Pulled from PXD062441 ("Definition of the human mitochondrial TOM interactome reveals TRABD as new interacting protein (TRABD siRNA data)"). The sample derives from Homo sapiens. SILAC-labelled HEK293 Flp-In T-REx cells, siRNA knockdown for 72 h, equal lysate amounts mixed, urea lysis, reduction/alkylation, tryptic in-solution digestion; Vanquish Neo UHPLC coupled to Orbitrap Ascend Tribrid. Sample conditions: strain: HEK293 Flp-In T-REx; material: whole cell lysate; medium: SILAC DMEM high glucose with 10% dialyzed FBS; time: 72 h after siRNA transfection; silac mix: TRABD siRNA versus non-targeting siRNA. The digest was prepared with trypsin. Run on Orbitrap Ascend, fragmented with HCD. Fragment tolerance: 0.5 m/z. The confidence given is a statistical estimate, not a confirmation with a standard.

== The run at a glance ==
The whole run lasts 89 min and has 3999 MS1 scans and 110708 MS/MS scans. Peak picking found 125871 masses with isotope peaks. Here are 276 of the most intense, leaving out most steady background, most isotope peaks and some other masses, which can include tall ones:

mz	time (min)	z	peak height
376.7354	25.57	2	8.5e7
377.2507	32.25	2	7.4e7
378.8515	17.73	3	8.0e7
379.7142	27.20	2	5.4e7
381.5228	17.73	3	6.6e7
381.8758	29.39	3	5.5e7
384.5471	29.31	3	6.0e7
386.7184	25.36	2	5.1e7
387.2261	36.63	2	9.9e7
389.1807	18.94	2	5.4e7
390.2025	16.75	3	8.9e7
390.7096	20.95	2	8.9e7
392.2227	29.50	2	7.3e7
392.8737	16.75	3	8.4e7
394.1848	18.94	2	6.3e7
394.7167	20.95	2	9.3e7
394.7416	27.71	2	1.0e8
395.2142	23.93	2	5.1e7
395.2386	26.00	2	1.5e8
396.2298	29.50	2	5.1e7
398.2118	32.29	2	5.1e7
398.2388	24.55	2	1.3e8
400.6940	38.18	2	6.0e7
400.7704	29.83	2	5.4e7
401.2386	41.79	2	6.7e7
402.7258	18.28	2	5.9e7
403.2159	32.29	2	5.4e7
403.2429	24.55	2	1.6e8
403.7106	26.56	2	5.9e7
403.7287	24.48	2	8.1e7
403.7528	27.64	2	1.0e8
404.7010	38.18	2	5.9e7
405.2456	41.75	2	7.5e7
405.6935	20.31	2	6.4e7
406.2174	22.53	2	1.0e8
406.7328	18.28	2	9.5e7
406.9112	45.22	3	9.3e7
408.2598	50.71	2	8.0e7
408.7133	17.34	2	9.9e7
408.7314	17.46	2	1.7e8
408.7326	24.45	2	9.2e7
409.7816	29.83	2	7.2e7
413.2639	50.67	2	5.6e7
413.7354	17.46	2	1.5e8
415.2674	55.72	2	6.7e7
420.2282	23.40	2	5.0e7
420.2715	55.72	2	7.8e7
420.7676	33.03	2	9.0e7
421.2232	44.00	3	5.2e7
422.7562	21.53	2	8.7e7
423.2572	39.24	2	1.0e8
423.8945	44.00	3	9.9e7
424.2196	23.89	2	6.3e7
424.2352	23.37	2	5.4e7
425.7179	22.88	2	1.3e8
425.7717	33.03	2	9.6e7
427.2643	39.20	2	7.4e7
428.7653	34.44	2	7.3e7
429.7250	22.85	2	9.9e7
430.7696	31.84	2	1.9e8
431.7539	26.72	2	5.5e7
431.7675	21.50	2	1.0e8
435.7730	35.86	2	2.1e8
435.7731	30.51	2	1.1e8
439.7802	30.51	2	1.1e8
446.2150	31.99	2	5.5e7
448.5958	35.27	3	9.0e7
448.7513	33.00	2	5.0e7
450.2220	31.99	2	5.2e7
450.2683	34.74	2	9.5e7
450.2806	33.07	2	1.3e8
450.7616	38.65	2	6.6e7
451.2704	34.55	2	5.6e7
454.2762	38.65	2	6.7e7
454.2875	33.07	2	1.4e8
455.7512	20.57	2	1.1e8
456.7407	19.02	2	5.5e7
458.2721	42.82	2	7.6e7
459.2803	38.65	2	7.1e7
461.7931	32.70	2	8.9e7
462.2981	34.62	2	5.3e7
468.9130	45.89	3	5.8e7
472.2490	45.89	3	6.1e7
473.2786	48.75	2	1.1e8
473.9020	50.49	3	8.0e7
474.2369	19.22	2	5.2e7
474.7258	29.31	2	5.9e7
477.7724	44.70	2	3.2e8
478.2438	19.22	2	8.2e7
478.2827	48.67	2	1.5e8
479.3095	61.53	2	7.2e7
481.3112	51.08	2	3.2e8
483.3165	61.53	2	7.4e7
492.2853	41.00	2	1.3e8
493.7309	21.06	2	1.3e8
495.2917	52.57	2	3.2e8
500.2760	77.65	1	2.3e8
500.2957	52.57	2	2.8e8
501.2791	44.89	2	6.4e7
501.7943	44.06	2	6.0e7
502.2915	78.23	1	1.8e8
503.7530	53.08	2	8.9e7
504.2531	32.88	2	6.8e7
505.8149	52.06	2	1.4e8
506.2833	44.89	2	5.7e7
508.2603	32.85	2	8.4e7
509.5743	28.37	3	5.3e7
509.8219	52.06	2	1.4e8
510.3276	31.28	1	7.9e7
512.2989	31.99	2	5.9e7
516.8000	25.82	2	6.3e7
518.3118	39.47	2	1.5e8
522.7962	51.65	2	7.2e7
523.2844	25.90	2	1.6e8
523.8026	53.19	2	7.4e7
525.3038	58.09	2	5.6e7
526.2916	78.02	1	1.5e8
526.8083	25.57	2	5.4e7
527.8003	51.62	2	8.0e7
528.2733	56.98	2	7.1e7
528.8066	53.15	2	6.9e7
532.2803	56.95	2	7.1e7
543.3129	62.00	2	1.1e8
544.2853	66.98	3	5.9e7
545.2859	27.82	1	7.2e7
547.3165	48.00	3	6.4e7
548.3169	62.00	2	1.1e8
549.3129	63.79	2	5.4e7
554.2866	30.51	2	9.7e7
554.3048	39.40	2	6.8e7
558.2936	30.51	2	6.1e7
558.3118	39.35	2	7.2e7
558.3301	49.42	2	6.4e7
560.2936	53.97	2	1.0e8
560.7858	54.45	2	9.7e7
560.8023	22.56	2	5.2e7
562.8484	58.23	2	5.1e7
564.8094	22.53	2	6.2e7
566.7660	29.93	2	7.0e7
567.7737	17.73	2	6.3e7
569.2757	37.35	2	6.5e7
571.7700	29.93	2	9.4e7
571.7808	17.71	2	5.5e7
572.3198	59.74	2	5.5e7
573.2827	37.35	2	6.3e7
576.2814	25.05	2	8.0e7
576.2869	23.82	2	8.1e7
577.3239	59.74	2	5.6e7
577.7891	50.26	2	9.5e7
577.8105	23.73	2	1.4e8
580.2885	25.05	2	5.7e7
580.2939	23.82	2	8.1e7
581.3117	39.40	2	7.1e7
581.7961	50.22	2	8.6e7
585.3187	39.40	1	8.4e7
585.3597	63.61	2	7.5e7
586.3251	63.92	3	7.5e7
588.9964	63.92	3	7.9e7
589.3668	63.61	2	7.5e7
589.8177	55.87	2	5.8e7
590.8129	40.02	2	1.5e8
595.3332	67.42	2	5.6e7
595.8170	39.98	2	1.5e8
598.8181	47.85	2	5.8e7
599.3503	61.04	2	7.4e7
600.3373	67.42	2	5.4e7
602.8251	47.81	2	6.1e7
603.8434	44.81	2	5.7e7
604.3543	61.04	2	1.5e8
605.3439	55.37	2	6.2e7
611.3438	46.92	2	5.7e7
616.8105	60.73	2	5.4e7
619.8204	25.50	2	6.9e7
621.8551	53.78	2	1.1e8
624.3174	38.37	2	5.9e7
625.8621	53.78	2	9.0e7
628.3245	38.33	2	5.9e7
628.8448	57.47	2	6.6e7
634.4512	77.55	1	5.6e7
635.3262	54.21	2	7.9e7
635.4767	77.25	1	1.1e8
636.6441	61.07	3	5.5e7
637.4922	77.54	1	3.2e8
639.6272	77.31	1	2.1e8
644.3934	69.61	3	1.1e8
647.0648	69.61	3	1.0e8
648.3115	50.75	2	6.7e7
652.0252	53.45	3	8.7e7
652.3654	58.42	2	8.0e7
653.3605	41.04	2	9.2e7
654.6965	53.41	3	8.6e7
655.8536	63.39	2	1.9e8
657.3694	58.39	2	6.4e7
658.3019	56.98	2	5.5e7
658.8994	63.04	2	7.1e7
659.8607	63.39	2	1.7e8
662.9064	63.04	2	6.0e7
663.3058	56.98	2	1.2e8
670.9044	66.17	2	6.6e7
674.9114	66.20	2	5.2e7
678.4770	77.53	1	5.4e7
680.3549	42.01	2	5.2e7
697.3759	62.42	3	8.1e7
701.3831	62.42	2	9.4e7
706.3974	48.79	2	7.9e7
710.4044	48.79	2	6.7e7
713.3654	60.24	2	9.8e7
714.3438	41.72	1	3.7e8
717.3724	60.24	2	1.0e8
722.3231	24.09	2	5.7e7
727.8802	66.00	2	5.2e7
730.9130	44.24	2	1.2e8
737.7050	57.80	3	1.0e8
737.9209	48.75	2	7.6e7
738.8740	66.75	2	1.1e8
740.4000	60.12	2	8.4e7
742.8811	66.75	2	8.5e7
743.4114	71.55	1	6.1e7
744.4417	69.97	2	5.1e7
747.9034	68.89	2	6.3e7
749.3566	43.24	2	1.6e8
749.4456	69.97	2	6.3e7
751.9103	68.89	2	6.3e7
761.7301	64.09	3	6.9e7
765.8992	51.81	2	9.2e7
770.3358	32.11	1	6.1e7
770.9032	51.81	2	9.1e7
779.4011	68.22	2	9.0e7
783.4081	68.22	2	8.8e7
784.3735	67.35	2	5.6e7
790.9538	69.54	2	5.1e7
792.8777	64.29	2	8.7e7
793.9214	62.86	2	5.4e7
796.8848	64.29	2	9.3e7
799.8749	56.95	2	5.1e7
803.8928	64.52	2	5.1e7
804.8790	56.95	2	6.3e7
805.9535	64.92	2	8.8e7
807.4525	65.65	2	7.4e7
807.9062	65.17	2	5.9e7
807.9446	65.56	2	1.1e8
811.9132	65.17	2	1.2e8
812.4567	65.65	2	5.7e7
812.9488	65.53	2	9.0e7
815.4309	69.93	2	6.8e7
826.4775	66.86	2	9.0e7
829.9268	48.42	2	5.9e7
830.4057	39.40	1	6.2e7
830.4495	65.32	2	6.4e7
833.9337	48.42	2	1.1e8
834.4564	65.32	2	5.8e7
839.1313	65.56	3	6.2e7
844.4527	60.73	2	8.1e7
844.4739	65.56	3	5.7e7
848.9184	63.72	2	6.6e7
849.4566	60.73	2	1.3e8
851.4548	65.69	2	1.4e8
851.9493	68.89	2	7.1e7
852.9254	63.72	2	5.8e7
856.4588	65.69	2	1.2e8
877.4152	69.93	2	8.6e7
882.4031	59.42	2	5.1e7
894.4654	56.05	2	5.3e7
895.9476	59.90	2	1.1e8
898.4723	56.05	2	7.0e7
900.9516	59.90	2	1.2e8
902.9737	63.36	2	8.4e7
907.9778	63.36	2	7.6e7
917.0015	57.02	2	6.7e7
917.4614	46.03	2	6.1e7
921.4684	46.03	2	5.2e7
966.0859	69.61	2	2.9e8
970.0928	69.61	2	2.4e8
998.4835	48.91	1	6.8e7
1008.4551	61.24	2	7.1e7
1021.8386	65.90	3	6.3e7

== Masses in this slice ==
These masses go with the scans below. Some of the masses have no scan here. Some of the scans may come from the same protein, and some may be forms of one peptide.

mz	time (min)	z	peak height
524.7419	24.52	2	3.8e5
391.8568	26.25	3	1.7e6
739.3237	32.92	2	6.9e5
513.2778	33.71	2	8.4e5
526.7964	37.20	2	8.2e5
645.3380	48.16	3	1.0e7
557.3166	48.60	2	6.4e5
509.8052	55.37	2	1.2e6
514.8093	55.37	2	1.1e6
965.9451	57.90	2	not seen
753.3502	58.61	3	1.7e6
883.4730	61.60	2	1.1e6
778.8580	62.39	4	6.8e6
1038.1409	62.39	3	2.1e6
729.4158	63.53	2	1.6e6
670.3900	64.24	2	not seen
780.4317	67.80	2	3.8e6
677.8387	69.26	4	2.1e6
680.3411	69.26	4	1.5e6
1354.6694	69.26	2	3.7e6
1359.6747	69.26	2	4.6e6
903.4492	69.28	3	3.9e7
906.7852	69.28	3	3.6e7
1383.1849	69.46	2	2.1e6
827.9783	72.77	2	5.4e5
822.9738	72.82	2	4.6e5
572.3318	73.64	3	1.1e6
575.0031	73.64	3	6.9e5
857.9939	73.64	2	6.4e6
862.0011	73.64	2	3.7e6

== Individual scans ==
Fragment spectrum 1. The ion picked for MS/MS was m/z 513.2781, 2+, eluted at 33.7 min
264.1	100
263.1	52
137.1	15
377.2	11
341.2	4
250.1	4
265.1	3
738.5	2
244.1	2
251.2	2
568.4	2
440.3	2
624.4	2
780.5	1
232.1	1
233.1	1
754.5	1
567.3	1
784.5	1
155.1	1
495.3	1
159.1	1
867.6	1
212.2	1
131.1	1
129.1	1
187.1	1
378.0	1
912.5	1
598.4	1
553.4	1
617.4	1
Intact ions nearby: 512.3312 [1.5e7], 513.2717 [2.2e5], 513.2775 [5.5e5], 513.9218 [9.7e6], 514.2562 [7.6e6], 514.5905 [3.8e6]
Ion assignments: y1 +K(+8) 155.1, y2 +W 341.2, y3 +V 440.3, y6 +NAI 738.5, y1-H2O 137.1, b6-H2O 568.4
Shortlist:
- ASENAIVWK(+8) (confidence 0.90)

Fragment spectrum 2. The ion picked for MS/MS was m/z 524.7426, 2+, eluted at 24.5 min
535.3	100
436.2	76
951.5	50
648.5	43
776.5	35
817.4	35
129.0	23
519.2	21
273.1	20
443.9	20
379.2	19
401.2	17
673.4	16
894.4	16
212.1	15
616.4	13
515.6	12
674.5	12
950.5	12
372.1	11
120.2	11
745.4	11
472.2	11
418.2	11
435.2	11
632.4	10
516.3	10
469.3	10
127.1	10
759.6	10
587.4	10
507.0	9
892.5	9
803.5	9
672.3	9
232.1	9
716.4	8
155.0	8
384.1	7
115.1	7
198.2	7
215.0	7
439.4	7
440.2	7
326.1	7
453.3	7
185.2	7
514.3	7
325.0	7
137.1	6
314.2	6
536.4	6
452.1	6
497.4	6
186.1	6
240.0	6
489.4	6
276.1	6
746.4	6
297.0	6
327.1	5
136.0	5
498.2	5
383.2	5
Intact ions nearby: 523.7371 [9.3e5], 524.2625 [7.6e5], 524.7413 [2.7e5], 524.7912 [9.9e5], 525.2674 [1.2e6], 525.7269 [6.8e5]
Ion assignments: y1 +K(+8) 155.0, y2 +G 212.1, y3 +C(cam) 372.1, y4 +F 519.2, y5 +I 632.4, y7 +GQ 817.4, y8²⁺ +C(cam) 489.4, b2 +AC(cam) 232.1, b8 894.4, y1-H2O 137.1, b2-NH3 215.0, p-H2O²⁺ 515.6, imm. F 120.2
Shortlist:
- AC(cam)GQIFC(cam)GK(+8) (confidence 0.90)

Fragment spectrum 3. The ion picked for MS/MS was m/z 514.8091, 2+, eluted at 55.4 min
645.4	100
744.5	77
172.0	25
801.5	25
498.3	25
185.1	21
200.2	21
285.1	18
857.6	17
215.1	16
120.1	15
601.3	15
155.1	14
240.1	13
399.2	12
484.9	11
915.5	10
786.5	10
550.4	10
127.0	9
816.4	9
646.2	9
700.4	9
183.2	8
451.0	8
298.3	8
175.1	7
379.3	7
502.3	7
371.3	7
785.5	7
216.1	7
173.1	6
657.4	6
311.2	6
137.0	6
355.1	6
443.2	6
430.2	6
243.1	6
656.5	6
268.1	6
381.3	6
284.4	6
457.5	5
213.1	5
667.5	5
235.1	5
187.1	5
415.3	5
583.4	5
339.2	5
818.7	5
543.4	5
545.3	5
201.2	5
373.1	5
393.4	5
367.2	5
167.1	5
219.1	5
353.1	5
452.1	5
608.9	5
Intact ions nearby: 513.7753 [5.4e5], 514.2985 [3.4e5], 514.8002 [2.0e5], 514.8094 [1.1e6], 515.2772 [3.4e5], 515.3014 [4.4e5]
Ion assignments: y1 +R(+10) 185.1, y2 +L 298.3, y3 +T 399.2, y4 +V 498.3, y5 +F 645.4, y6 +V 744.5, y7 +I 857.6, b2 +GN 172.0, b3 +I 285.1, y1-H2O 167.1, y3-H2O 381.3, b2-NH3 155.1, b3-NH3 268.1, b4-NH3 367.2, a8 816.4, imm. F 120.1
Shortlist:
- GNIVFVTLR(+10) (confidence 0.99)

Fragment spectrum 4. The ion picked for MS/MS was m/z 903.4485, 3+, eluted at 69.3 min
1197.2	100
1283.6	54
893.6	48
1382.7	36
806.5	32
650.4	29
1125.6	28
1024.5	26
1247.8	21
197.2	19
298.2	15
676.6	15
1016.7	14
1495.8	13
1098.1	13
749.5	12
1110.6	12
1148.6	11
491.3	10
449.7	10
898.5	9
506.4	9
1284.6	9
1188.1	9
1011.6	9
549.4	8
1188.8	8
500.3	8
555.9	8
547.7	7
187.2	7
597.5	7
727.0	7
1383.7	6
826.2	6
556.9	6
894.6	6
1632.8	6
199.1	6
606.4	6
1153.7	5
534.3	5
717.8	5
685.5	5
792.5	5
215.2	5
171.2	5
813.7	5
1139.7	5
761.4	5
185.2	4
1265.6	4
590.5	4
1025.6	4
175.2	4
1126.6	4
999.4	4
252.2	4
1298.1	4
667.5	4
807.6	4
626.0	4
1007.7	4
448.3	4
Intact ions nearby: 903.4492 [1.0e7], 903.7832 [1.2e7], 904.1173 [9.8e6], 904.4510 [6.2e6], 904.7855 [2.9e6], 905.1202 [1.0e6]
Ion assignments: y1 +R 175.2, y3 +C(cam)L 448.3, y4 +T 549.4, y5 +T 650.4, y6 +V 749.5, y7 +G 806.5, y8 +S 893.6, y9 +M 1024.5, y10 +T 1125.6, y12 +SA 1283.6, y13 +V 1382.7, y14 +L 1495.8, y15 +H 1632.8, y19²⁺ 1016.7, y20²⁺ +Y 1098.1, y21²⁺ +T 1148.6, y22²⁺ +P 1197.2, y23²⁺ +T 1247.8, y24²⁺ +T 1298.1, b2 +LT 215.2, b15²⁺ 792.5, y12-H2O 1265.6, y19-H2O²⁺ 1007.7, y21-H2O²⁺ 1139.7, y22-H2O²⁺ 1188.1, b2-H2O 197.2, b3-H2O 298.2, a2 187.2, y7 M+1 807.6, y8 M+1 894.6, y9 M+1 1025.6, y10 M+1 1126.6, y12 M+1 1284.6, y13 M+1 1383.7
Shortlist:
- LTTPTYGDLNHLVSATMSGVTTC(cam)LR (confidence 0.99)

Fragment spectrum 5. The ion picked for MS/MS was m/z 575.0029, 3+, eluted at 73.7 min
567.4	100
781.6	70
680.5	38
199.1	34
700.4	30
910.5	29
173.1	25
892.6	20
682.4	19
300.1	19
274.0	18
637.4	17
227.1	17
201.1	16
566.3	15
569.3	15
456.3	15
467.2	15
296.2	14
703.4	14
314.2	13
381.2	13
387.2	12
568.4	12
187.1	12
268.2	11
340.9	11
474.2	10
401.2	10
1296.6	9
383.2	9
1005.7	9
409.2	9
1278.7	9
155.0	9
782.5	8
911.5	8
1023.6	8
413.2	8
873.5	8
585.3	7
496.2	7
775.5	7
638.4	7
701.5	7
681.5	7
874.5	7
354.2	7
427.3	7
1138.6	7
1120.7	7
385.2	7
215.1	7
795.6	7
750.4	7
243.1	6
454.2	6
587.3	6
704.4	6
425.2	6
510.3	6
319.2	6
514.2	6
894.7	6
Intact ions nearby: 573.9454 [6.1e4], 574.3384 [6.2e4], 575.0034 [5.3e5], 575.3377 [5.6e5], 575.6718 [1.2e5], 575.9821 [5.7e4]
Ion assignments: y1 +K(+8) 155.0, y2 +L 268.2, y3 +I 381.2, y4 +E 510.3, y5 +G 567.4, y6 +I 680.5, y6²⁺ 340.9, y7 +T 781.6, y8 +E 910.5, y8²⁺ 456.3, y9 +I 1023.6, y12 +SAD 1296.6, b2 +IL 227.1, b3 +S 314.2, b4 +I 427.3, b5 +S 514.2, b6 +A 585.3, b7 +D 700.4, y8-H2O 892.6, y10-H2O 1120.7, y12-H2O 1278.7, b3-H2O 296.2, b4-H2O 409.2, b5-H2O 496.2, b7-H2O 682.4, a2 199.1, p-H2O³⁺ 569.3, y5 M+1 568.4, y6 M+1 681.5, b7 M+1 701.5, y7 M+1 782.5, y8 M+1 911.5
Shortlist:
- ILSISADIETIGEILK(+8) (confidence 0.99)

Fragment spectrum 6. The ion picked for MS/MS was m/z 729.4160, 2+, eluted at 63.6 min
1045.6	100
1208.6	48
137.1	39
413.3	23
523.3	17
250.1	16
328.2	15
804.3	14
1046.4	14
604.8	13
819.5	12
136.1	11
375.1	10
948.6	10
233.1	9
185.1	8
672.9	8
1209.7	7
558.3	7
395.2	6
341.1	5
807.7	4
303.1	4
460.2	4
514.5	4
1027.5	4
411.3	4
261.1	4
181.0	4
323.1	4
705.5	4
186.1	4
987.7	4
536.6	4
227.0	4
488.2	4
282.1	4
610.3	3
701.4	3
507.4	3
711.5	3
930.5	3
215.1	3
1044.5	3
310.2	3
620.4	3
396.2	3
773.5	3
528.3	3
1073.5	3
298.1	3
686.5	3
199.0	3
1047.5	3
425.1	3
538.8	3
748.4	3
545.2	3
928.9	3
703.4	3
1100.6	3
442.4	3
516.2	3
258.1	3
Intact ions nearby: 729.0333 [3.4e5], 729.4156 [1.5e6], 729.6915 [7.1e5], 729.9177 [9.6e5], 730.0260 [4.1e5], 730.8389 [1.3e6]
Ion assignments: y1 +R(+10) 185.1, y2 +L 298.1, y3 +L 411.3, y4 +F 558.3, y5 +F 705.5, y6 +N 819.5, y7 +E 948.6, y8 +P 1045.6, y8²⁺ 523.3, y9 +Y 1208.6, y9²⁺ 604.8, y10²⁺ +K(+8) 672.9, b2 +IK(+8) 250.1, b3 +Y 413.3, y7-H2O 930.5, y8-H2O 1027.5, b2-NH3 233.1, b3-H2O 395.2, imm. Y 136.1, y8 M+1 1046.4, y9 M+1 1209.7
Shortlist:
- IK(+8)YPENFFLLR(+10) (confidence 0.99)

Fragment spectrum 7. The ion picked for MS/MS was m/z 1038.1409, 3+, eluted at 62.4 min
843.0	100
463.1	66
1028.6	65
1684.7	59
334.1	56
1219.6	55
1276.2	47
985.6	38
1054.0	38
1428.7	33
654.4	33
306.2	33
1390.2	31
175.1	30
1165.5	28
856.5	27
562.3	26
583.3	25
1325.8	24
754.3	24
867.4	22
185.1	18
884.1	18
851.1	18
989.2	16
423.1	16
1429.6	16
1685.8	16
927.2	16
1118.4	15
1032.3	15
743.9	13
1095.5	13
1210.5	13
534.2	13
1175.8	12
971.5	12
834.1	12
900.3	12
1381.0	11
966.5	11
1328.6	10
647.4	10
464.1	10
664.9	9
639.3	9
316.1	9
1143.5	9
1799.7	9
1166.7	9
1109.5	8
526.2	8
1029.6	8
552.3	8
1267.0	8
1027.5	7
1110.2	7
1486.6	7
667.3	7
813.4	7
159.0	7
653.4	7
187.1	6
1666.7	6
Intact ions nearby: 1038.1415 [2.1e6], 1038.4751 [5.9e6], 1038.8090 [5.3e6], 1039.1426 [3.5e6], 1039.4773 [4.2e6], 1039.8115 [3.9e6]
Ion assignments: y1 +R(+10) 185.1, y5 654.4, y7 +SD 856.5, y8 +D 971.5, y9 +G 1028.6, y10 +H 1165.5, y10²⁺ 583.3, y11 +Y 1328.6, y11²⁺ 664.9, y12 +T 1429.6, y13 +G 1486.6, y13²⁺ 743.9, y15 +PT 1684.7, y15²⁺ 843.0, y16 +D 1799.7, y16²⁺ 900.3, y18²⁺ +GI 985.6, y19²⁺ +H 1054.0, y20²⁺ +E 1118.4, y21²⁺ +D 1175.8, y22²⁺ +S 1219.6, y23²⁺ +I 1276.2, y23³⁺ 851.1, y24²⁺ +V 1325.8, y25²⁺ +E 1390.2, y25³⁺ 927.2, y26³⁺ +W 989.2, b2 +FW 334.1, b3 +E 463.1, b4 +V 562.3, b9 1143.5, b12 +GID 1428.7, y20-H2O²⁺ 1109.5, y22-H2O²⁺ 1210.5, y23-H2O²⁺ 1267.0, b2-H2O 316.1, b13-H2O²⁺ 754.3, a2 306.2, a4 534.2, a5 647.4, b16-H2O²⁺ or y24³⁺ 884.1, p-H2O³⁺ 1032.3, imm. W 159.0, b3 M+1 464.1, y9 M+1 1029.6, y10 M+1 1166.7, y15 M+1 1685.8
Shortlist:
- FWEVISDEHGIDPTGTYHGDSDLQLDR(+10) (confidence 0.99)

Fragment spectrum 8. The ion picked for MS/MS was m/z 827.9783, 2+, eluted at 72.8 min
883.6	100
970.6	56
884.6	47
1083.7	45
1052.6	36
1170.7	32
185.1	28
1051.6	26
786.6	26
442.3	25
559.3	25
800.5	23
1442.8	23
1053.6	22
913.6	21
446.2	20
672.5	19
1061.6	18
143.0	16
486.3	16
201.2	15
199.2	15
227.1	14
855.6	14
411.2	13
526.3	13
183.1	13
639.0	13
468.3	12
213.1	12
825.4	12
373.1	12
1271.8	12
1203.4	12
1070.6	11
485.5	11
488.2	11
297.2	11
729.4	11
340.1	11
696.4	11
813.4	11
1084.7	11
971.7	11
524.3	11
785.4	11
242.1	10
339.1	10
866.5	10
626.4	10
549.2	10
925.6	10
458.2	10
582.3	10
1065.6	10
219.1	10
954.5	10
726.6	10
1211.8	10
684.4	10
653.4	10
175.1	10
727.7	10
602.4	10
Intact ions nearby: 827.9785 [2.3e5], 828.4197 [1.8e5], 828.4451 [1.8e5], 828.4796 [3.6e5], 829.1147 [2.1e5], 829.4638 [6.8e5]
Ion assignments: y1 +R(+10) 185.1, y3 +FN 446.2, y4 +L 559.3, y5 +L 672.5, y6 +Q 800.5, y7 +L 913.6, y9 +GL 1083.7, y10 +S 1170.7, y11 +T 1271.8, y13 +GN 1442.8, b2 +VL 213.1, b5 +GNT 485.5, b9 855.6, b5-NH3 468.3, a3 242.1, y9 M+1 1084.7
Shortlist:
- VLGNTSGLLQLLFNR(+10) (confidence 0.99)

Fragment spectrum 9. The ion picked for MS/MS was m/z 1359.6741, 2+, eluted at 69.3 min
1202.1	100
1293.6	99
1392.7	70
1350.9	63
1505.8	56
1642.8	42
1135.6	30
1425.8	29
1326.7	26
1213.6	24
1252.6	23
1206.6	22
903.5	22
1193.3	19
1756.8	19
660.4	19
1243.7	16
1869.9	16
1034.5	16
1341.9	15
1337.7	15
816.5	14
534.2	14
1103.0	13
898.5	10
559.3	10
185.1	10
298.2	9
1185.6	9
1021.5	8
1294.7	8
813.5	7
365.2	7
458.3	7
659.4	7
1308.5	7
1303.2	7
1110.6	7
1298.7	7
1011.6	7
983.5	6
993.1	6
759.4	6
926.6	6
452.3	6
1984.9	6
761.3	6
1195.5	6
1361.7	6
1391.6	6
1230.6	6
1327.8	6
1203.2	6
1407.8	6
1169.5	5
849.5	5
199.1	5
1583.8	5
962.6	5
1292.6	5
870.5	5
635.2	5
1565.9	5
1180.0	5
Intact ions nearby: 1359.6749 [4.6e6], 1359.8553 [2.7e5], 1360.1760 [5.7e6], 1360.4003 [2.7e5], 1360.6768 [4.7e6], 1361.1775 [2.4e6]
Compared with scan 4, this peptide measures about 10.01 Da heavier. Shifted by that mass: that scan's y1 to 185.1, y3 to 458.3, y4 to 559.3, y5 to 660.4, y6 to 759.4.
Ion assignments: y1 +R(+10) 185.1, y3 +C(cam)L 458.3, y4 +T 559.3, y5 +T 660.4, y6 +V 759.4, y7 +G 816.5, y8 +S 903.5, y9 +M 1034.5, y10 +T 1135.6, y11 +A 1206.6, y12 +S 1293.6, y13 +V 1392.7, y14 +L 1505.8, y15 +H 1642.8, y16 +N 1756.8, y17 +L 1869.9, y18 +D 1984.9, y18²⁺ 993.1, y19²⁺ +G 1021.5, y20²⁺ +Y 1103.0, y22²⁺ +PT 1202.1, y23²⁺ +T 1252.6, y24²⁺ +T 1303.2, b8 849.5, b9 +L 962.6, b11 +NH 1213.6, b12 +L 1326.7, b13 +V 1425.8, b15 +SA 1583.8, y17-H2O²⁺ 926.6, y22-H2O²⁺ 1193.3, y23-H2O²⁺ 1243.7, b6-H2O 659.4, b11-H2O 1195.5, b13-H2O 1407.8, b15-H2O 1565.9, a11 1185.6, a12 1298.7, b3-H2O or y2 298.2, p-H2O²⁺ 1350.9, y12 M+1 1294.7, b12 M+1 1327.8
Shortlist:
- LTTPTYGDLNHLVSATMSGVTTC(cam)LR(+10) (confidence 0.99)

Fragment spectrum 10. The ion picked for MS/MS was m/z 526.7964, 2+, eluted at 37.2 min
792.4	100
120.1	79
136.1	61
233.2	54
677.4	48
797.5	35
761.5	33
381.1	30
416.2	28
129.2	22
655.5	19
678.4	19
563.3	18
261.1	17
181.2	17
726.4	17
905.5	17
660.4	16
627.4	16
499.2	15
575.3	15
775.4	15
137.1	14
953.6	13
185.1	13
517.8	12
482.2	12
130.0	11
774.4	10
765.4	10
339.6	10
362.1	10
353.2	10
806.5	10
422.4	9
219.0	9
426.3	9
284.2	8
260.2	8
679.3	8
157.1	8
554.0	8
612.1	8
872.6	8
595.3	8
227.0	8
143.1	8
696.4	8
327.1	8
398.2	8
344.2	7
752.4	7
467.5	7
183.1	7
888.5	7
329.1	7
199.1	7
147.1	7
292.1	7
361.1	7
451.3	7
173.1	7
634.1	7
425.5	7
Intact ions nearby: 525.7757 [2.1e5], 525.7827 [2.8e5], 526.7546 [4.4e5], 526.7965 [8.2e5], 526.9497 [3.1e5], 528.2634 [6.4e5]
Ion assignments: y1 +R(+10) 185.1, y3 +QW 499.2, y4 +Q 627.4, y5 +V 726.4, y6 +A 797.5, y8 +GV 953.6, b2 +VG 157.1, b4 +VA 327.1, b5 +V 426.3, y2-H2O 353.2, y3-NH3 482.2, a2 129.2, a5 398.2, p-H2O²⁺ 517.8
Shortlist:
- VGVAVQQWR(+10) (confidence 0.90)

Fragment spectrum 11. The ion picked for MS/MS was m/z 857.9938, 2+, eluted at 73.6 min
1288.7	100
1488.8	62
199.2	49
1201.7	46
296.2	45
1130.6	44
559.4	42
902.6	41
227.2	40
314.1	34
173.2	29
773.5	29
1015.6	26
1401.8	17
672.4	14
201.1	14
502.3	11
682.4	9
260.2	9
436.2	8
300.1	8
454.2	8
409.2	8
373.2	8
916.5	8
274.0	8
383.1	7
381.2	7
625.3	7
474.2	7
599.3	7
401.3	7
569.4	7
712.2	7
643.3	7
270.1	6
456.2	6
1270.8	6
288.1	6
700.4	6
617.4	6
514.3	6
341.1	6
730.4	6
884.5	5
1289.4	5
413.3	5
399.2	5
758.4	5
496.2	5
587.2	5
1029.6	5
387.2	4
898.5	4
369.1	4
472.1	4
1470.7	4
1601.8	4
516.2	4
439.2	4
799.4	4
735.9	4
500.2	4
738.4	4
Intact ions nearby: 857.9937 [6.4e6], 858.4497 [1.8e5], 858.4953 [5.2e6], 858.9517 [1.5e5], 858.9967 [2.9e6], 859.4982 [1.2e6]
Relative to scan 5, the neutral mass is about 8.01 Da lighter. Shared peaks include that scan's b2, b3, b5 and b7. Shifted by that mass: that scan's y2 to 260.2, y3 to 373.2, y4 to 502.3, y5 to 559.4, y6 to 672.4.
Ion assignments: y2 +LK 260.2, y3 +I 373.2, y4 +E 502.3, y5 +G 559.4, y6 +I 672.4, y7 +T 773.5, y8 +E 902.6, y9 +I 1015.6, y10 +D 1130.6, y11 +A 1201.7, y12 +S 1288.7, y13 +I 1401.8, y14 +S 1488.8, y15 +L 1601.8, b2 +IL 227.2, b3 +S 314.1, b5 +IS 514.3, b7 +AD 700.4, y8-H2O 884.5, y12-H2O 1270.8, b3-H2O 296.2, b4-H2O 409.2, b5-H2O 496.2, b7-H2O 682.4, a2 199.2
Shortlist:
- ILSISADIETIGEILK (confidence 0.99)

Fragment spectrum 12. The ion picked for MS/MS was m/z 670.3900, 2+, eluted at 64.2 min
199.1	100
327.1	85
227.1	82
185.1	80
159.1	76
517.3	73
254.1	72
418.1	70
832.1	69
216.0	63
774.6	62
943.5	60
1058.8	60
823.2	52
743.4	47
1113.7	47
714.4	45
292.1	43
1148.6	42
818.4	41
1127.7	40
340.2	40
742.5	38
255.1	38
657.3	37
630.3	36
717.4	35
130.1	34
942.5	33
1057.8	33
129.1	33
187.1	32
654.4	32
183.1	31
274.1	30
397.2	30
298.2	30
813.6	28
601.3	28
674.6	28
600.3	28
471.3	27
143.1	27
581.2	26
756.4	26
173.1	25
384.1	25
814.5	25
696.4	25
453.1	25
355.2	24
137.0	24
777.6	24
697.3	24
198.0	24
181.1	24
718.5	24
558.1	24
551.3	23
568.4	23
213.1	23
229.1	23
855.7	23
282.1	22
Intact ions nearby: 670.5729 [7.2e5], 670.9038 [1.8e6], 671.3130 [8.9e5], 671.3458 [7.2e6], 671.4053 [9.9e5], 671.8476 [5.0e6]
Ion assignments: y2 +VK(+8) 254.1, y3 +T 355.2, y5 +DC(cam) 630.3, y6 +L 743.4, y8 +SL 943.5, y10 +AV 1113.7, b2 +LL 227.1, b3 +A 298.2, b4 +V 397.2, y1-H2O 137.0, a2 199.1
Shortlist:
- LLAVSLLDC(cam)TVK(+8) (confidence 0.99)

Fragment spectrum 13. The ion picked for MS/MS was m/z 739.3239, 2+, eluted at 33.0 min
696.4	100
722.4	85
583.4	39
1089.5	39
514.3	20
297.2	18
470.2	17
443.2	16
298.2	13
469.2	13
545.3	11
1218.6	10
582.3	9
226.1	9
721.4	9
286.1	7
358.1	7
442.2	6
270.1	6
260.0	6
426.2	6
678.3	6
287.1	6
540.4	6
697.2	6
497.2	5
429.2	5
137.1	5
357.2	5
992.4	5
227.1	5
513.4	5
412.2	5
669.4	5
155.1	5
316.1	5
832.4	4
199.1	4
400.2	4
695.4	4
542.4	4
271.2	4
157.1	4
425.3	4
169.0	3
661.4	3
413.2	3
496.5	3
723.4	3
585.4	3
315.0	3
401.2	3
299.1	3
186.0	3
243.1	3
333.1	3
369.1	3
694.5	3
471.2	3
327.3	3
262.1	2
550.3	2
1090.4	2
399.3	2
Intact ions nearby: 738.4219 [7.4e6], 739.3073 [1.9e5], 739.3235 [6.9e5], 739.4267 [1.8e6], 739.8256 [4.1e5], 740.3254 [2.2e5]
Ion assignments: y3 +LNR(+10) 412.2, y4 +Q 540.4, y5 +E 669.4, y6 +Y 832.4, y7 +C(cam) 992.4, y8 +P 1089.5, y8²⁺ 545.3, y9 +E 1218.6, b2 +VC(cam) 260.0, b4-NH3 469.2, y8 M+1 1090.4
Shortlist:
- VC(cam)EPC(cam)YEQLNR(+10) (confidence 0.90)

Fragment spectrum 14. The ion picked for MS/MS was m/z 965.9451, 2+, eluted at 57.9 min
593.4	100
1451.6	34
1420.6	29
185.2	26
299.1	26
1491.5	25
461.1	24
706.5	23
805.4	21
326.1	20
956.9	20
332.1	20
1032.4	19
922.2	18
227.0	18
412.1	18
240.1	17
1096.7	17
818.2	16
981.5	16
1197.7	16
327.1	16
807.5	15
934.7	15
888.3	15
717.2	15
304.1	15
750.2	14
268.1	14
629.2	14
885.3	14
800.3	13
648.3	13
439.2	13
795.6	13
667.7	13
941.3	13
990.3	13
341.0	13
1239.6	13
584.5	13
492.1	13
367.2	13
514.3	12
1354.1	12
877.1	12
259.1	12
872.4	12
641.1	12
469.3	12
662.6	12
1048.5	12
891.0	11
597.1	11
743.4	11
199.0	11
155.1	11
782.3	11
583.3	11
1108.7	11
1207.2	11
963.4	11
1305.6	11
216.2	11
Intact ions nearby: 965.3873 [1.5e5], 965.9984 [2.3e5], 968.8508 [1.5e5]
Ion assignments: y4 514.3, y5 +D 629.2, y7 +NE 872.4, y8 +C(cam) 1032.4, y10 +C(cam)L 1305.6, y11 +D 1420.6, y12 +A 1491.5, a3 299.1, y1 or a2 185.2, p-H2O²⁺ 956.9
Shortlist:
- LVNLADC(cam)LC(cam)NEDLESR(+10) (confidence 0.90)

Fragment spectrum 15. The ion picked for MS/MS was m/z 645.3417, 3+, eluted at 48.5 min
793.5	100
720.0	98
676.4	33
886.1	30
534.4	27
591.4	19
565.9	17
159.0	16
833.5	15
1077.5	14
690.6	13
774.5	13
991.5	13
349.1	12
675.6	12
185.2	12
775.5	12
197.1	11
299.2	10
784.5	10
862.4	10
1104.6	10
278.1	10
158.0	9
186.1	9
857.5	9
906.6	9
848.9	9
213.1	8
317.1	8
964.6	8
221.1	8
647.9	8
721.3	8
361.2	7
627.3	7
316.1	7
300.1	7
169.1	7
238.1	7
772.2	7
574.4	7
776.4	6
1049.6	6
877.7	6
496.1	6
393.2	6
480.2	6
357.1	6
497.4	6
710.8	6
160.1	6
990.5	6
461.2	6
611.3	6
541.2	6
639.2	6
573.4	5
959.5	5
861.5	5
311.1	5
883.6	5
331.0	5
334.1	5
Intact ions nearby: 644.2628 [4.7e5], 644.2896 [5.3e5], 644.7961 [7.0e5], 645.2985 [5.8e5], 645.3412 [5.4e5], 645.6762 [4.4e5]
Ion assignments: y1 +R(+10) 185.2, y4 +TPP 480.2, y6 +PI 690.6, y10²⁺ 534.4, y12²⁺ +LN 647.9, y13²⁺ +G 676.4, y14²⁺ +S 720.0, y15²⁺ +F 793.5, y16²⁺ +Q 857.5, y17²⁺ +G 886.1, b2 +YG 221.1, b3 +Q 349.1, b4 +F 496.1, b9 964.6, y3-H2O 361.2, y15-H2O²⁺ 784.5, y11²⁺ or y17³⁺ 591.4
Shortlist:
- YGQFSGLNPGGR(+10)PITPPR(+10) (confidence 0.99)

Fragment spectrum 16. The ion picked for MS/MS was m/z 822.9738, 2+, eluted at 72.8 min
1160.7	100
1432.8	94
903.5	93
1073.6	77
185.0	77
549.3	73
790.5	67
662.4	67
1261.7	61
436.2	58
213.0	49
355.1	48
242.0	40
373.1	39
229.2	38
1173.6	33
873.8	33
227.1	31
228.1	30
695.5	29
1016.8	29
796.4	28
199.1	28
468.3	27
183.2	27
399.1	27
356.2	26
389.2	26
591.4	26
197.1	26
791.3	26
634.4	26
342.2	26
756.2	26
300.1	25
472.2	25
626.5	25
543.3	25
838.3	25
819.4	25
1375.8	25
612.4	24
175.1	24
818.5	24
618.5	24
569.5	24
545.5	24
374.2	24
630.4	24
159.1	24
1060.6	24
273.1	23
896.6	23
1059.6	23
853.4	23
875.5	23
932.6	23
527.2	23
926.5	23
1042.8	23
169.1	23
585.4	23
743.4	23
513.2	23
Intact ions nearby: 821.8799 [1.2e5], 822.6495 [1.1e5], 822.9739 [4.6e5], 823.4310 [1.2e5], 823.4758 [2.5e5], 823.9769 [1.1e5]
Against scan 8, this peptide measures about 10.01 Da lighter. The peaks in common include that scan's b2. Shifted by that mass: scan 8's y1 to 175.1, y3 to 436.2, y4 to 549.3, y5 to 662.4, y6 to 790.5.
Ion assignments: y1 +R 175.1, y3 +FN 436.2, y4 +L 549.3, y5 +L 662.4, y6 +Q 790.5, y7 +L 903.5, y9 +GL 1073.6, y10 +S 1160.7, y11 +T 1261.7, y12 +N 1375.8, y13 +G 1432.8, b2 +VL 213.0, b5-NH3 468.3, a2 185.0, a3 242.0, y6 M+1 791.3
Shortlist:
- VLGNTSGLLQLLFNR (confidence 0.99)

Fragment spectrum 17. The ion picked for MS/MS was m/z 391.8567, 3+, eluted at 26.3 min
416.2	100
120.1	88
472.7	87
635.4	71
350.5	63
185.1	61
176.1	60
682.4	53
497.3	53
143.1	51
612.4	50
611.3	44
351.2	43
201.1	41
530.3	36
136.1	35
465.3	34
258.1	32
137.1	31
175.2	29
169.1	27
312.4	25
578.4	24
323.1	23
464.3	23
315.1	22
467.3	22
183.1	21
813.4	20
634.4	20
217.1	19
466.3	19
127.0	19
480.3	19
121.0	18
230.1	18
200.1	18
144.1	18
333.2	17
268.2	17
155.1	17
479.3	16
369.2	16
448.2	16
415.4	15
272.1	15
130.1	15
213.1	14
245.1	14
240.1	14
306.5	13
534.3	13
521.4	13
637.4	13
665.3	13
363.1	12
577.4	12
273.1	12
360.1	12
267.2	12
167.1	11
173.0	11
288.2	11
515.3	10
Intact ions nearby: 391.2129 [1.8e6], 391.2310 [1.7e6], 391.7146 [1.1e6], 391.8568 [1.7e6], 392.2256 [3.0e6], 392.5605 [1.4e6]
Ion assignments: y1 +R(+10) 185.1, y2 +R(+10) 351.2, y2²⁺ 176.1, y5²⁺ +AYD 350.5, y6²⁺ +M 416.2, y7²⁺ +L 472.7, y8²⁺ +D 530.3, b3 +GGD 230.1, y2-H2O 333.2, y3-H2O 448.2, imm. Y 136.1
Shortlist:
- GGDLMAYDR(+10)R(+10) (confidence 0.99)

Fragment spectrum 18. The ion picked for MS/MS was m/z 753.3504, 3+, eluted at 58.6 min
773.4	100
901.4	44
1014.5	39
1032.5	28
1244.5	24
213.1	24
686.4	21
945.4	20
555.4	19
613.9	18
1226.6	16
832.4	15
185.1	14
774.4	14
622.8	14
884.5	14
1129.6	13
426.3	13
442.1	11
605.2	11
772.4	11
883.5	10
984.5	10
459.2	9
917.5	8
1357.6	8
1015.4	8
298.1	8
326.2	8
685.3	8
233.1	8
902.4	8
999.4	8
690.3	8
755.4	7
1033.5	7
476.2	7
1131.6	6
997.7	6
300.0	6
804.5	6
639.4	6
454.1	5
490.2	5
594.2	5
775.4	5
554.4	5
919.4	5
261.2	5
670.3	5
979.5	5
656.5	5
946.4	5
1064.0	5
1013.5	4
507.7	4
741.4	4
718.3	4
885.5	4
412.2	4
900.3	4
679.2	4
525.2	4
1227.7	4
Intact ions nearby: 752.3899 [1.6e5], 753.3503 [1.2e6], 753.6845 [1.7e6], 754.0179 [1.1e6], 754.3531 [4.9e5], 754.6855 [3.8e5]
Ion assignments: y1 +R(+10) 185.1, y2 +I 298.1, y3 +Q 426.3, y4 +E 555.4, y5 +M 686.4, y6 +S 773.4, y7 +Q 901.4, y8 +L 1014.5, y10 +PD 1226.6, y16²⁺ 919.4, y17²⁺ +C(cam) 999.4, b2 +IF 261.2, b5 +C(cam)C(cam)H 718.3, b6 +G 775.4, b7 +G 832.4, b8 +L 945.4, b9 +S 1032.5, b11 +PD 1244.5, b11²⁺ 622.8, b12 +L 1357.6, y6-H2O 755.4, y7-H2O 883.5, y7-NH3 884.5, y18-H2O²⁺ 1064.0, a5 690.3, y10²⁺ or b11-H2O²⁺ 613.9, y9 or b10 1129.6, y6 M+1 774.4, y7-NH3 M+1 885.5, y7 M+1 902.4, b8 M+1 946.4, y8 M+1 1015.4, b9 M+1 1033.5, y10 M+1 1227.7
Shortlist:
- IFC(cam)C(cam)HGGLSPDLQSMEQIR(+10) (confidence 0.99)

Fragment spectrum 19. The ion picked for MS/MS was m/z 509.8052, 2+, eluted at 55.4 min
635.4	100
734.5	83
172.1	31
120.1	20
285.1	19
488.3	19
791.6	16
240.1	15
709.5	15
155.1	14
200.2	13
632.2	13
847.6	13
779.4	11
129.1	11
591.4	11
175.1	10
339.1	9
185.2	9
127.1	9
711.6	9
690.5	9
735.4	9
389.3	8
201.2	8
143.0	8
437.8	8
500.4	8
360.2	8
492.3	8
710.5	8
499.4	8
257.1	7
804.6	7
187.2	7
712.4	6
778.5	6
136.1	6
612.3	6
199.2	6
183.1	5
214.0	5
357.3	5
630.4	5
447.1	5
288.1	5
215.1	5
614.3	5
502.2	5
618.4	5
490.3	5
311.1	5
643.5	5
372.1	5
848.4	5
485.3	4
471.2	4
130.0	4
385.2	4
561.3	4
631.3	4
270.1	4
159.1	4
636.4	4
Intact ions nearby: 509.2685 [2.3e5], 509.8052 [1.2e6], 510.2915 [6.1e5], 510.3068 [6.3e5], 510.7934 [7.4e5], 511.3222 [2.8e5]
Compared with scan 3, the neutral mass is about 10.01 Da lighter. Shared peaks include that scan's b2 and b3. Shifted by that mass: that scan's y1 to 175.1, y2 to 288.1, y3 to 389.3, y4 to 488.3, y5 to 635.4.
Ion assignments: y1 +R 175.1, y2 +L 288.1, y3 +T 389.3, y4 +V 488.3, y5 +F 635.4, y6 +V 734.5, y7 +I 847.6, b2 +GN 172.1, b3 +I 285.1, b6 +VFV 630.4, y3-NH3 372.1, y5-NH3 618.4, b2-NH3 155.1, b6-H2O 612.3, a3 257.1, imm. F 120.1, y5 M+1 636.4, y6 M+1 735.4, y7 M+1 848.4
Shortlist:
- GNIVFVTLR (confidence 0.99)

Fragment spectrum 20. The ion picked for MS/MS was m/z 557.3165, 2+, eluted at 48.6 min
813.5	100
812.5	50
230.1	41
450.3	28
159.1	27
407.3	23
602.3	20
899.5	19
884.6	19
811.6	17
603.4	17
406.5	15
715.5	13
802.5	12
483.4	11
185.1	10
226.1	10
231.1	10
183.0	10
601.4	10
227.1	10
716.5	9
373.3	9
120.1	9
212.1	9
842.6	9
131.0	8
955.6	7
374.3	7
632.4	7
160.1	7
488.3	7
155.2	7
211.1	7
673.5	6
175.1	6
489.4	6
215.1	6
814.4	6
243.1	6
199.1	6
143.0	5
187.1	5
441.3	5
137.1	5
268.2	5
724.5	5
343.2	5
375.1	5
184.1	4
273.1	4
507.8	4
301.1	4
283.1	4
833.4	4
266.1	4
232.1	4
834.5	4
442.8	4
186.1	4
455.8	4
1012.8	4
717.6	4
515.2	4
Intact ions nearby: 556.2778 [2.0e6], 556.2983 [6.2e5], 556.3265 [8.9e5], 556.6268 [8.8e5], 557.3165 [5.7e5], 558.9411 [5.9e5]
Ion assignments: y1 +K(+8) 155.2, y2 +L 268.2, y5 +YLE 673.5, y6 +E 802.5, y7 +P 899.5, y7²⁺ 450.3, b2 +LT 215.1, b4 +PE 441.3, y1-H2O 137.1, a2 187.1
Shortlist:
- LTPEYLELK(+8) (confidence 0.80)

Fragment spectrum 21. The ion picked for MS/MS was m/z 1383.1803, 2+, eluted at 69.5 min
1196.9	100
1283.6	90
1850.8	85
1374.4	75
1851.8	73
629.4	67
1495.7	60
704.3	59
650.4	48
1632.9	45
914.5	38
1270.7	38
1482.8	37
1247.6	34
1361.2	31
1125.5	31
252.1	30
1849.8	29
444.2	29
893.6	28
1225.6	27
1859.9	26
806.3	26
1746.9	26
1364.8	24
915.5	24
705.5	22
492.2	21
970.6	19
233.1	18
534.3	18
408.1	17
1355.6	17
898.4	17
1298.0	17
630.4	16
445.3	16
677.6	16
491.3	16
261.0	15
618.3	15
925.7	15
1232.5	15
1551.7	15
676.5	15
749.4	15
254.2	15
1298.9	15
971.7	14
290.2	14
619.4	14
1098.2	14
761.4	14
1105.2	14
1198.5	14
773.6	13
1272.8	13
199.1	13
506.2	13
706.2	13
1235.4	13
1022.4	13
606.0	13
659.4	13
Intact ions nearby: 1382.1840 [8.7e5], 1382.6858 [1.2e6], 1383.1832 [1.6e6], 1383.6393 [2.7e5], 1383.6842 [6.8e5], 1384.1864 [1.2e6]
Ion assignments: y5 650.4, y6 +V 749.4, y7 +G 806.3, y8 +S 893.6, y10 +TM 1125.5, y12 +SA 1283.6, y14 +LV 1495.7, y15 +H 1632.9, y16 +N 1746.9, y17 +L 1859.9, y20²⁺ +YGD 1098.2, y23²⁺ +TPT 1247.6, y24²⁺ +T 1298.0, b11 1270.7, b13 +LV 1482.8, b2-H2O 254.2, b7-H2O 773.6, b14-H2O 1551.7, y22²⁺ or y11 1196.9, p-H2O²⁺ 1374.4
Shortlist:
- (cam)-LTTPTYGDLNHLVSATMSGVTTC(cam)LR (confidence 0.50)
- LTTPTYGD(cam)LNHLVSATMSGVTTC(cam)LR (confidence 0.25)

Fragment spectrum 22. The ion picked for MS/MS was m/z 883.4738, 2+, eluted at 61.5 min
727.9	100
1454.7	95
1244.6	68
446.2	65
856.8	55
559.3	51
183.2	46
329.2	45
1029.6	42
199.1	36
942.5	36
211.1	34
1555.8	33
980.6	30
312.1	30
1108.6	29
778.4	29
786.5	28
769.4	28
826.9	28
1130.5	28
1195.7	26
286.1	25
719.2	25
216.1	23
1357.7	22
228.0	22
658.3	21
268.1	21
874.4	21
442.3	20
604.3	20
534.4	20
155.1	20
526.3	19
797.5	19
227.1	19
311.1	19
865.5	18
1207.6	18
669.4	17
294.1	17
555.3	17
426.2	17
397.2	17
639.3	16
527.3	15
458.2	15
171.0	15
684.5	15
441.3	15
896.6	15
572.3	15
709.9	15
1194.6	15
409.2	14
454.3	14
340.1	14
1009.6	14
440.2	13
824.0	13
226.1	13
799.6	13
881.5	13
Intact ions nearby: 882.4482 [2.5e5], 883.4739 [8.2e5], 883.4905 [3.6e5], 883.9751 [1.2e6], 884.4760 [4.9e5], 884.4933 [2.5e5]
Ion assignments: y1 +K(+8) 155.1, y2 +M 286.1, y3 +C(cam) 446.2, y4 +I 559.3, y5 +V 658.3, y6 +Q 786.5, y8 +GV 942.5, y9 +S 1029.6, y10 +T 1130.5, y11 +N 1244.6, y12 +L 1357.7, y13 +P 1454.7, y13²⁺ 727.9, y14 +T 1555.8, y14²⁺ 778.4, y15²⁺ +P 826.9, b2 +IP 211.1, b3 +T 312.1, b4 +P 409.2, b9 881.5, b10 +V 980.6, b11 +Q 1108.6, b12 +V 1207.6, y2-H2O 268.1, b3-H2O 294.1, a2 183.2, y6-NH3 or y14-H2O²⁺ 769.4, p-H2O²⁺ 874.4
Shortlist:
- IPTPLNTSGVQVIC(cam)MK(+8) (confidence 0.99)

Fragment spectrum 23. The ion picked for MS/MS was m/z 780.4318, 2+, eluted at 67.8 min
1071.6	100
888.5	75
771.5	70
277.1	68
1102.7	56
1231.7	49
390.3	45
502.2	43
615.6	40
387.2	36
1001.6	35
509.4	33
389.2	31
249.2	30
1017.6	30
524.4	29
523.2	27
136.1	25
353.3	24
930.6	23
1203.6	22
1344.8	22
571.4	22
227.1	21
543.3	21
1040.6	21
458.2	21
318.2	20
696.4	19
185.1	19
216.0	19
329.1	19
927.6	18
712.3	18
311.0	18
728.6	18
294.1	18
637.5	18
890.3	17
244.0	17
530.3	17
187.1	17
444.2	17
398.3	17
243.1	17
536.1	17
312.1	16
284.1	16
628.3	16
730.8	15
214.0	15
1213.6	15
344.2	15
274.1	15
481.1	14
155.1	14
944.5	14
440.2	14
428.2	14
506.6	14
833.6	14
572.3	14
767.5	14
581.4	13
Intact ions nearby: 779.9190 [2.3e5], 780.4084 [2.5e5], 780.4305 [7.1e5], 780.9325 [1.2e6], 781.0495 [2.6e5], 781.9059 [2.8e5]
Ion assignments: y1 +K(+8) 155.1, y2 +Y 318.2, y3 +A 389.2, y4 +L 502.2, y5 +L 615.6, y6 +L 728.6, y7 +C(cam) 888.5, y8 +I 1001.6, y9 +T 1102.7, y10 +E 1231.7, y11 +L 1344.8, b2 +QS 216.0, b3 +L 329.1, b4 +E 458.2, b4-H2O 440.2, b8-H2O 927.6, b9-H2O 1040.6, p-H2O²⁺ 771.5, imm. Y 136.1
Shortlist:
- QSLETIC(cam)LLLAYK(+8) (confidence 0.99)

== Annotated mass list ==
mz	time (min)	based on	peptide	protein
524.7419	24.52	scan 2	AC(cam)GQIFC(cam)GK(+8)	HGS
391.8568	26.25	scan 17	GGDLMAYDR(+10)R(+10)	HNRNPK
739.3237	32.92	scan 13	VC(cam)EPC(cam)YEQLNR(+10)	HGS
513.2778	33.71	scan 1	ASENAIVWK(+8)	AP2M1
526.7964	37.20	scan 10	VGVAVQQWR(+10)	LTN1
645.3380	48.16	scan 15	YGQFSGLNPGGR(+10)PITPPR(+10)	PPP1CA
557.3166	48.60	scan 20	LTPEYLELK(+8) (uncertain)	ERLIN1, if the peptide is right
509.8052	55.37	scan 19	GNIVFVTLR	WDR3
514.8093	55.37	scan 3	GNIVFVTLR(+10)	WDR3
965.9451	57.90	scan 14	LVNLADC(cam)LC(cam)NEDLESR(+10)	LTN1
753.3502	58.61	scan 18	IFC(cam)C(cam)HGGLSPDLQSMEQIR(+10)	PPP1CA (or a close relative)
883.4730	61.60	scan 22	IPTPLNTSGVQVIC(cam)MK(+8)	AP2M1
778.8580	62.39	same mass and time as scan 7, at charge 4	FWEVISDEHGIDPTGTYHGDSDLQLDR(+10)	TUBB
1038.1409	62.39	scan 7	FWEVISDEHGIDPTGTYHGDSDLQLDR(+10)	TUBB
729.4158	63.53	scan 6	IK(+8)YPENFFLLR(+10)	PPP1CA (or a close relative)
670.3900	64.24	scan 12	LLAVSLLDC(cam)TVK(+8)	WDR3
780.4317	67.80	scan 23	QSLETIC(cam)LLLAYK(+8)	PPP1CA (or a close relative)
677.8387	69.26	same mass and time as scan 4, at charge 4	LTTPTYGDLNHLVSATMSGVTTC(cam)LR	TUBB (or a close relative)
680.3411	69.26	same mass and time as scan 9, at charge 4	LTTPTYGDLNHLVSATMSGVTTC(cam)LR(+10)	TUBB (or a close relative)
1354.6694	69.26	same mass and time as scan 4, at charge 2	LTTPTYGDLNHLVSATMSGVTTC(cam)LR	TUBB (or a close relative)
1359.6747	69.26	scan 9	LTTPTYGDLNHLVSATMSGVTTC(cam)LR(+10)	TUBB (or a close relative)
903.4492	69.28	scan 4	LTTPTYGDLNHLVSATMSGVTTC(cam)LR	TUBB (or a close relative)
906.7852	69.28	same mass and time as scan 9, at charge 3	LTTPTYGDLNHLVSATMSGVTTC(cam)LR(+10)	TUBB (or a close relative)
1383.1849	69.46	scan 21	(cam)-LTTPTYGDLNHLVSATMSGVTTC(cam)LR (only a guess)	TUBB (or a close relative), if the peptide is right
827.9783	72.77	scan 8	VLGNTSGLLQLLFNR(+10)	LTN1
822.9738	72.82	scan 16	VLGNTSGLLQLLFNR	LTN1
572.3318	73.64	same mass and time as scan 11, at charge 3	ILSISADIETIGEILK	HNRNPK
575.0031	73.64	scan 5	ILSISADIETIGEILK(+8)	HNRNPK
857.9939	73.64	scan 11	ILSISADIETIGEILK	HNRNPK
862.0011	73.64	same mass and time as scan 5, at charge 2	ILSISADIETIGEILK(+8)	HNRNPK

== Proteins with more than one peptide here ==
- Scans 1 and 22: 2 peptides of AP-2 complex subunit mu (AP2M1, Q96CW1). These scans cover residues 324-339 and 346-354 of its 435 residues.
- Scans 2 and 13: 2 peptides of Hepatocyte growth factor-regulated tyrosine kinase substrate (HGS, O14964). These scans cover residues 184-192 and 211-221 of its 777 residues.
- Scans 3, 12 and 19: 2 peptides of WD repeat-containing protein 3 (WDR3, Q9UNX4). These scans cover residues 24-32 and 563-574 of its 943 residues.
- Scans 4, 7 and 9: 2 peptides of Tubulin beta chain (TUBB, P07437). These scans cover residues 20-46 and 217-241 of its 444 residues. 1 of the peptides could also come from a close relative. Scan 21 may belong here too.
- Scans 5, 11 and 17: 2 peptides of Heterogeneous nuclear ribonucleoprotein K (HNRNPK, P61978). These scans cover residues 87-102 and 317-326 of its 463 residues.
- Scans 6, 15, 18 and 23: 4 peptides of Serine/threonine-protein phosphatase PP1-alpha catalytic subunit (PPP1CA, P62136). These scans cover residues 99-122, 169-187 and 306-323 of its 330 residues. 3 of the peptides could also come from a close relative.
- Scans 8, 10, 14 and 16: 3 peptides of E3 ubiquitin-protein ligase listerin (LTN1, O94822). These scans cover residues 745-760, 1066-1080 and 1669-1677 of its 1766 residues.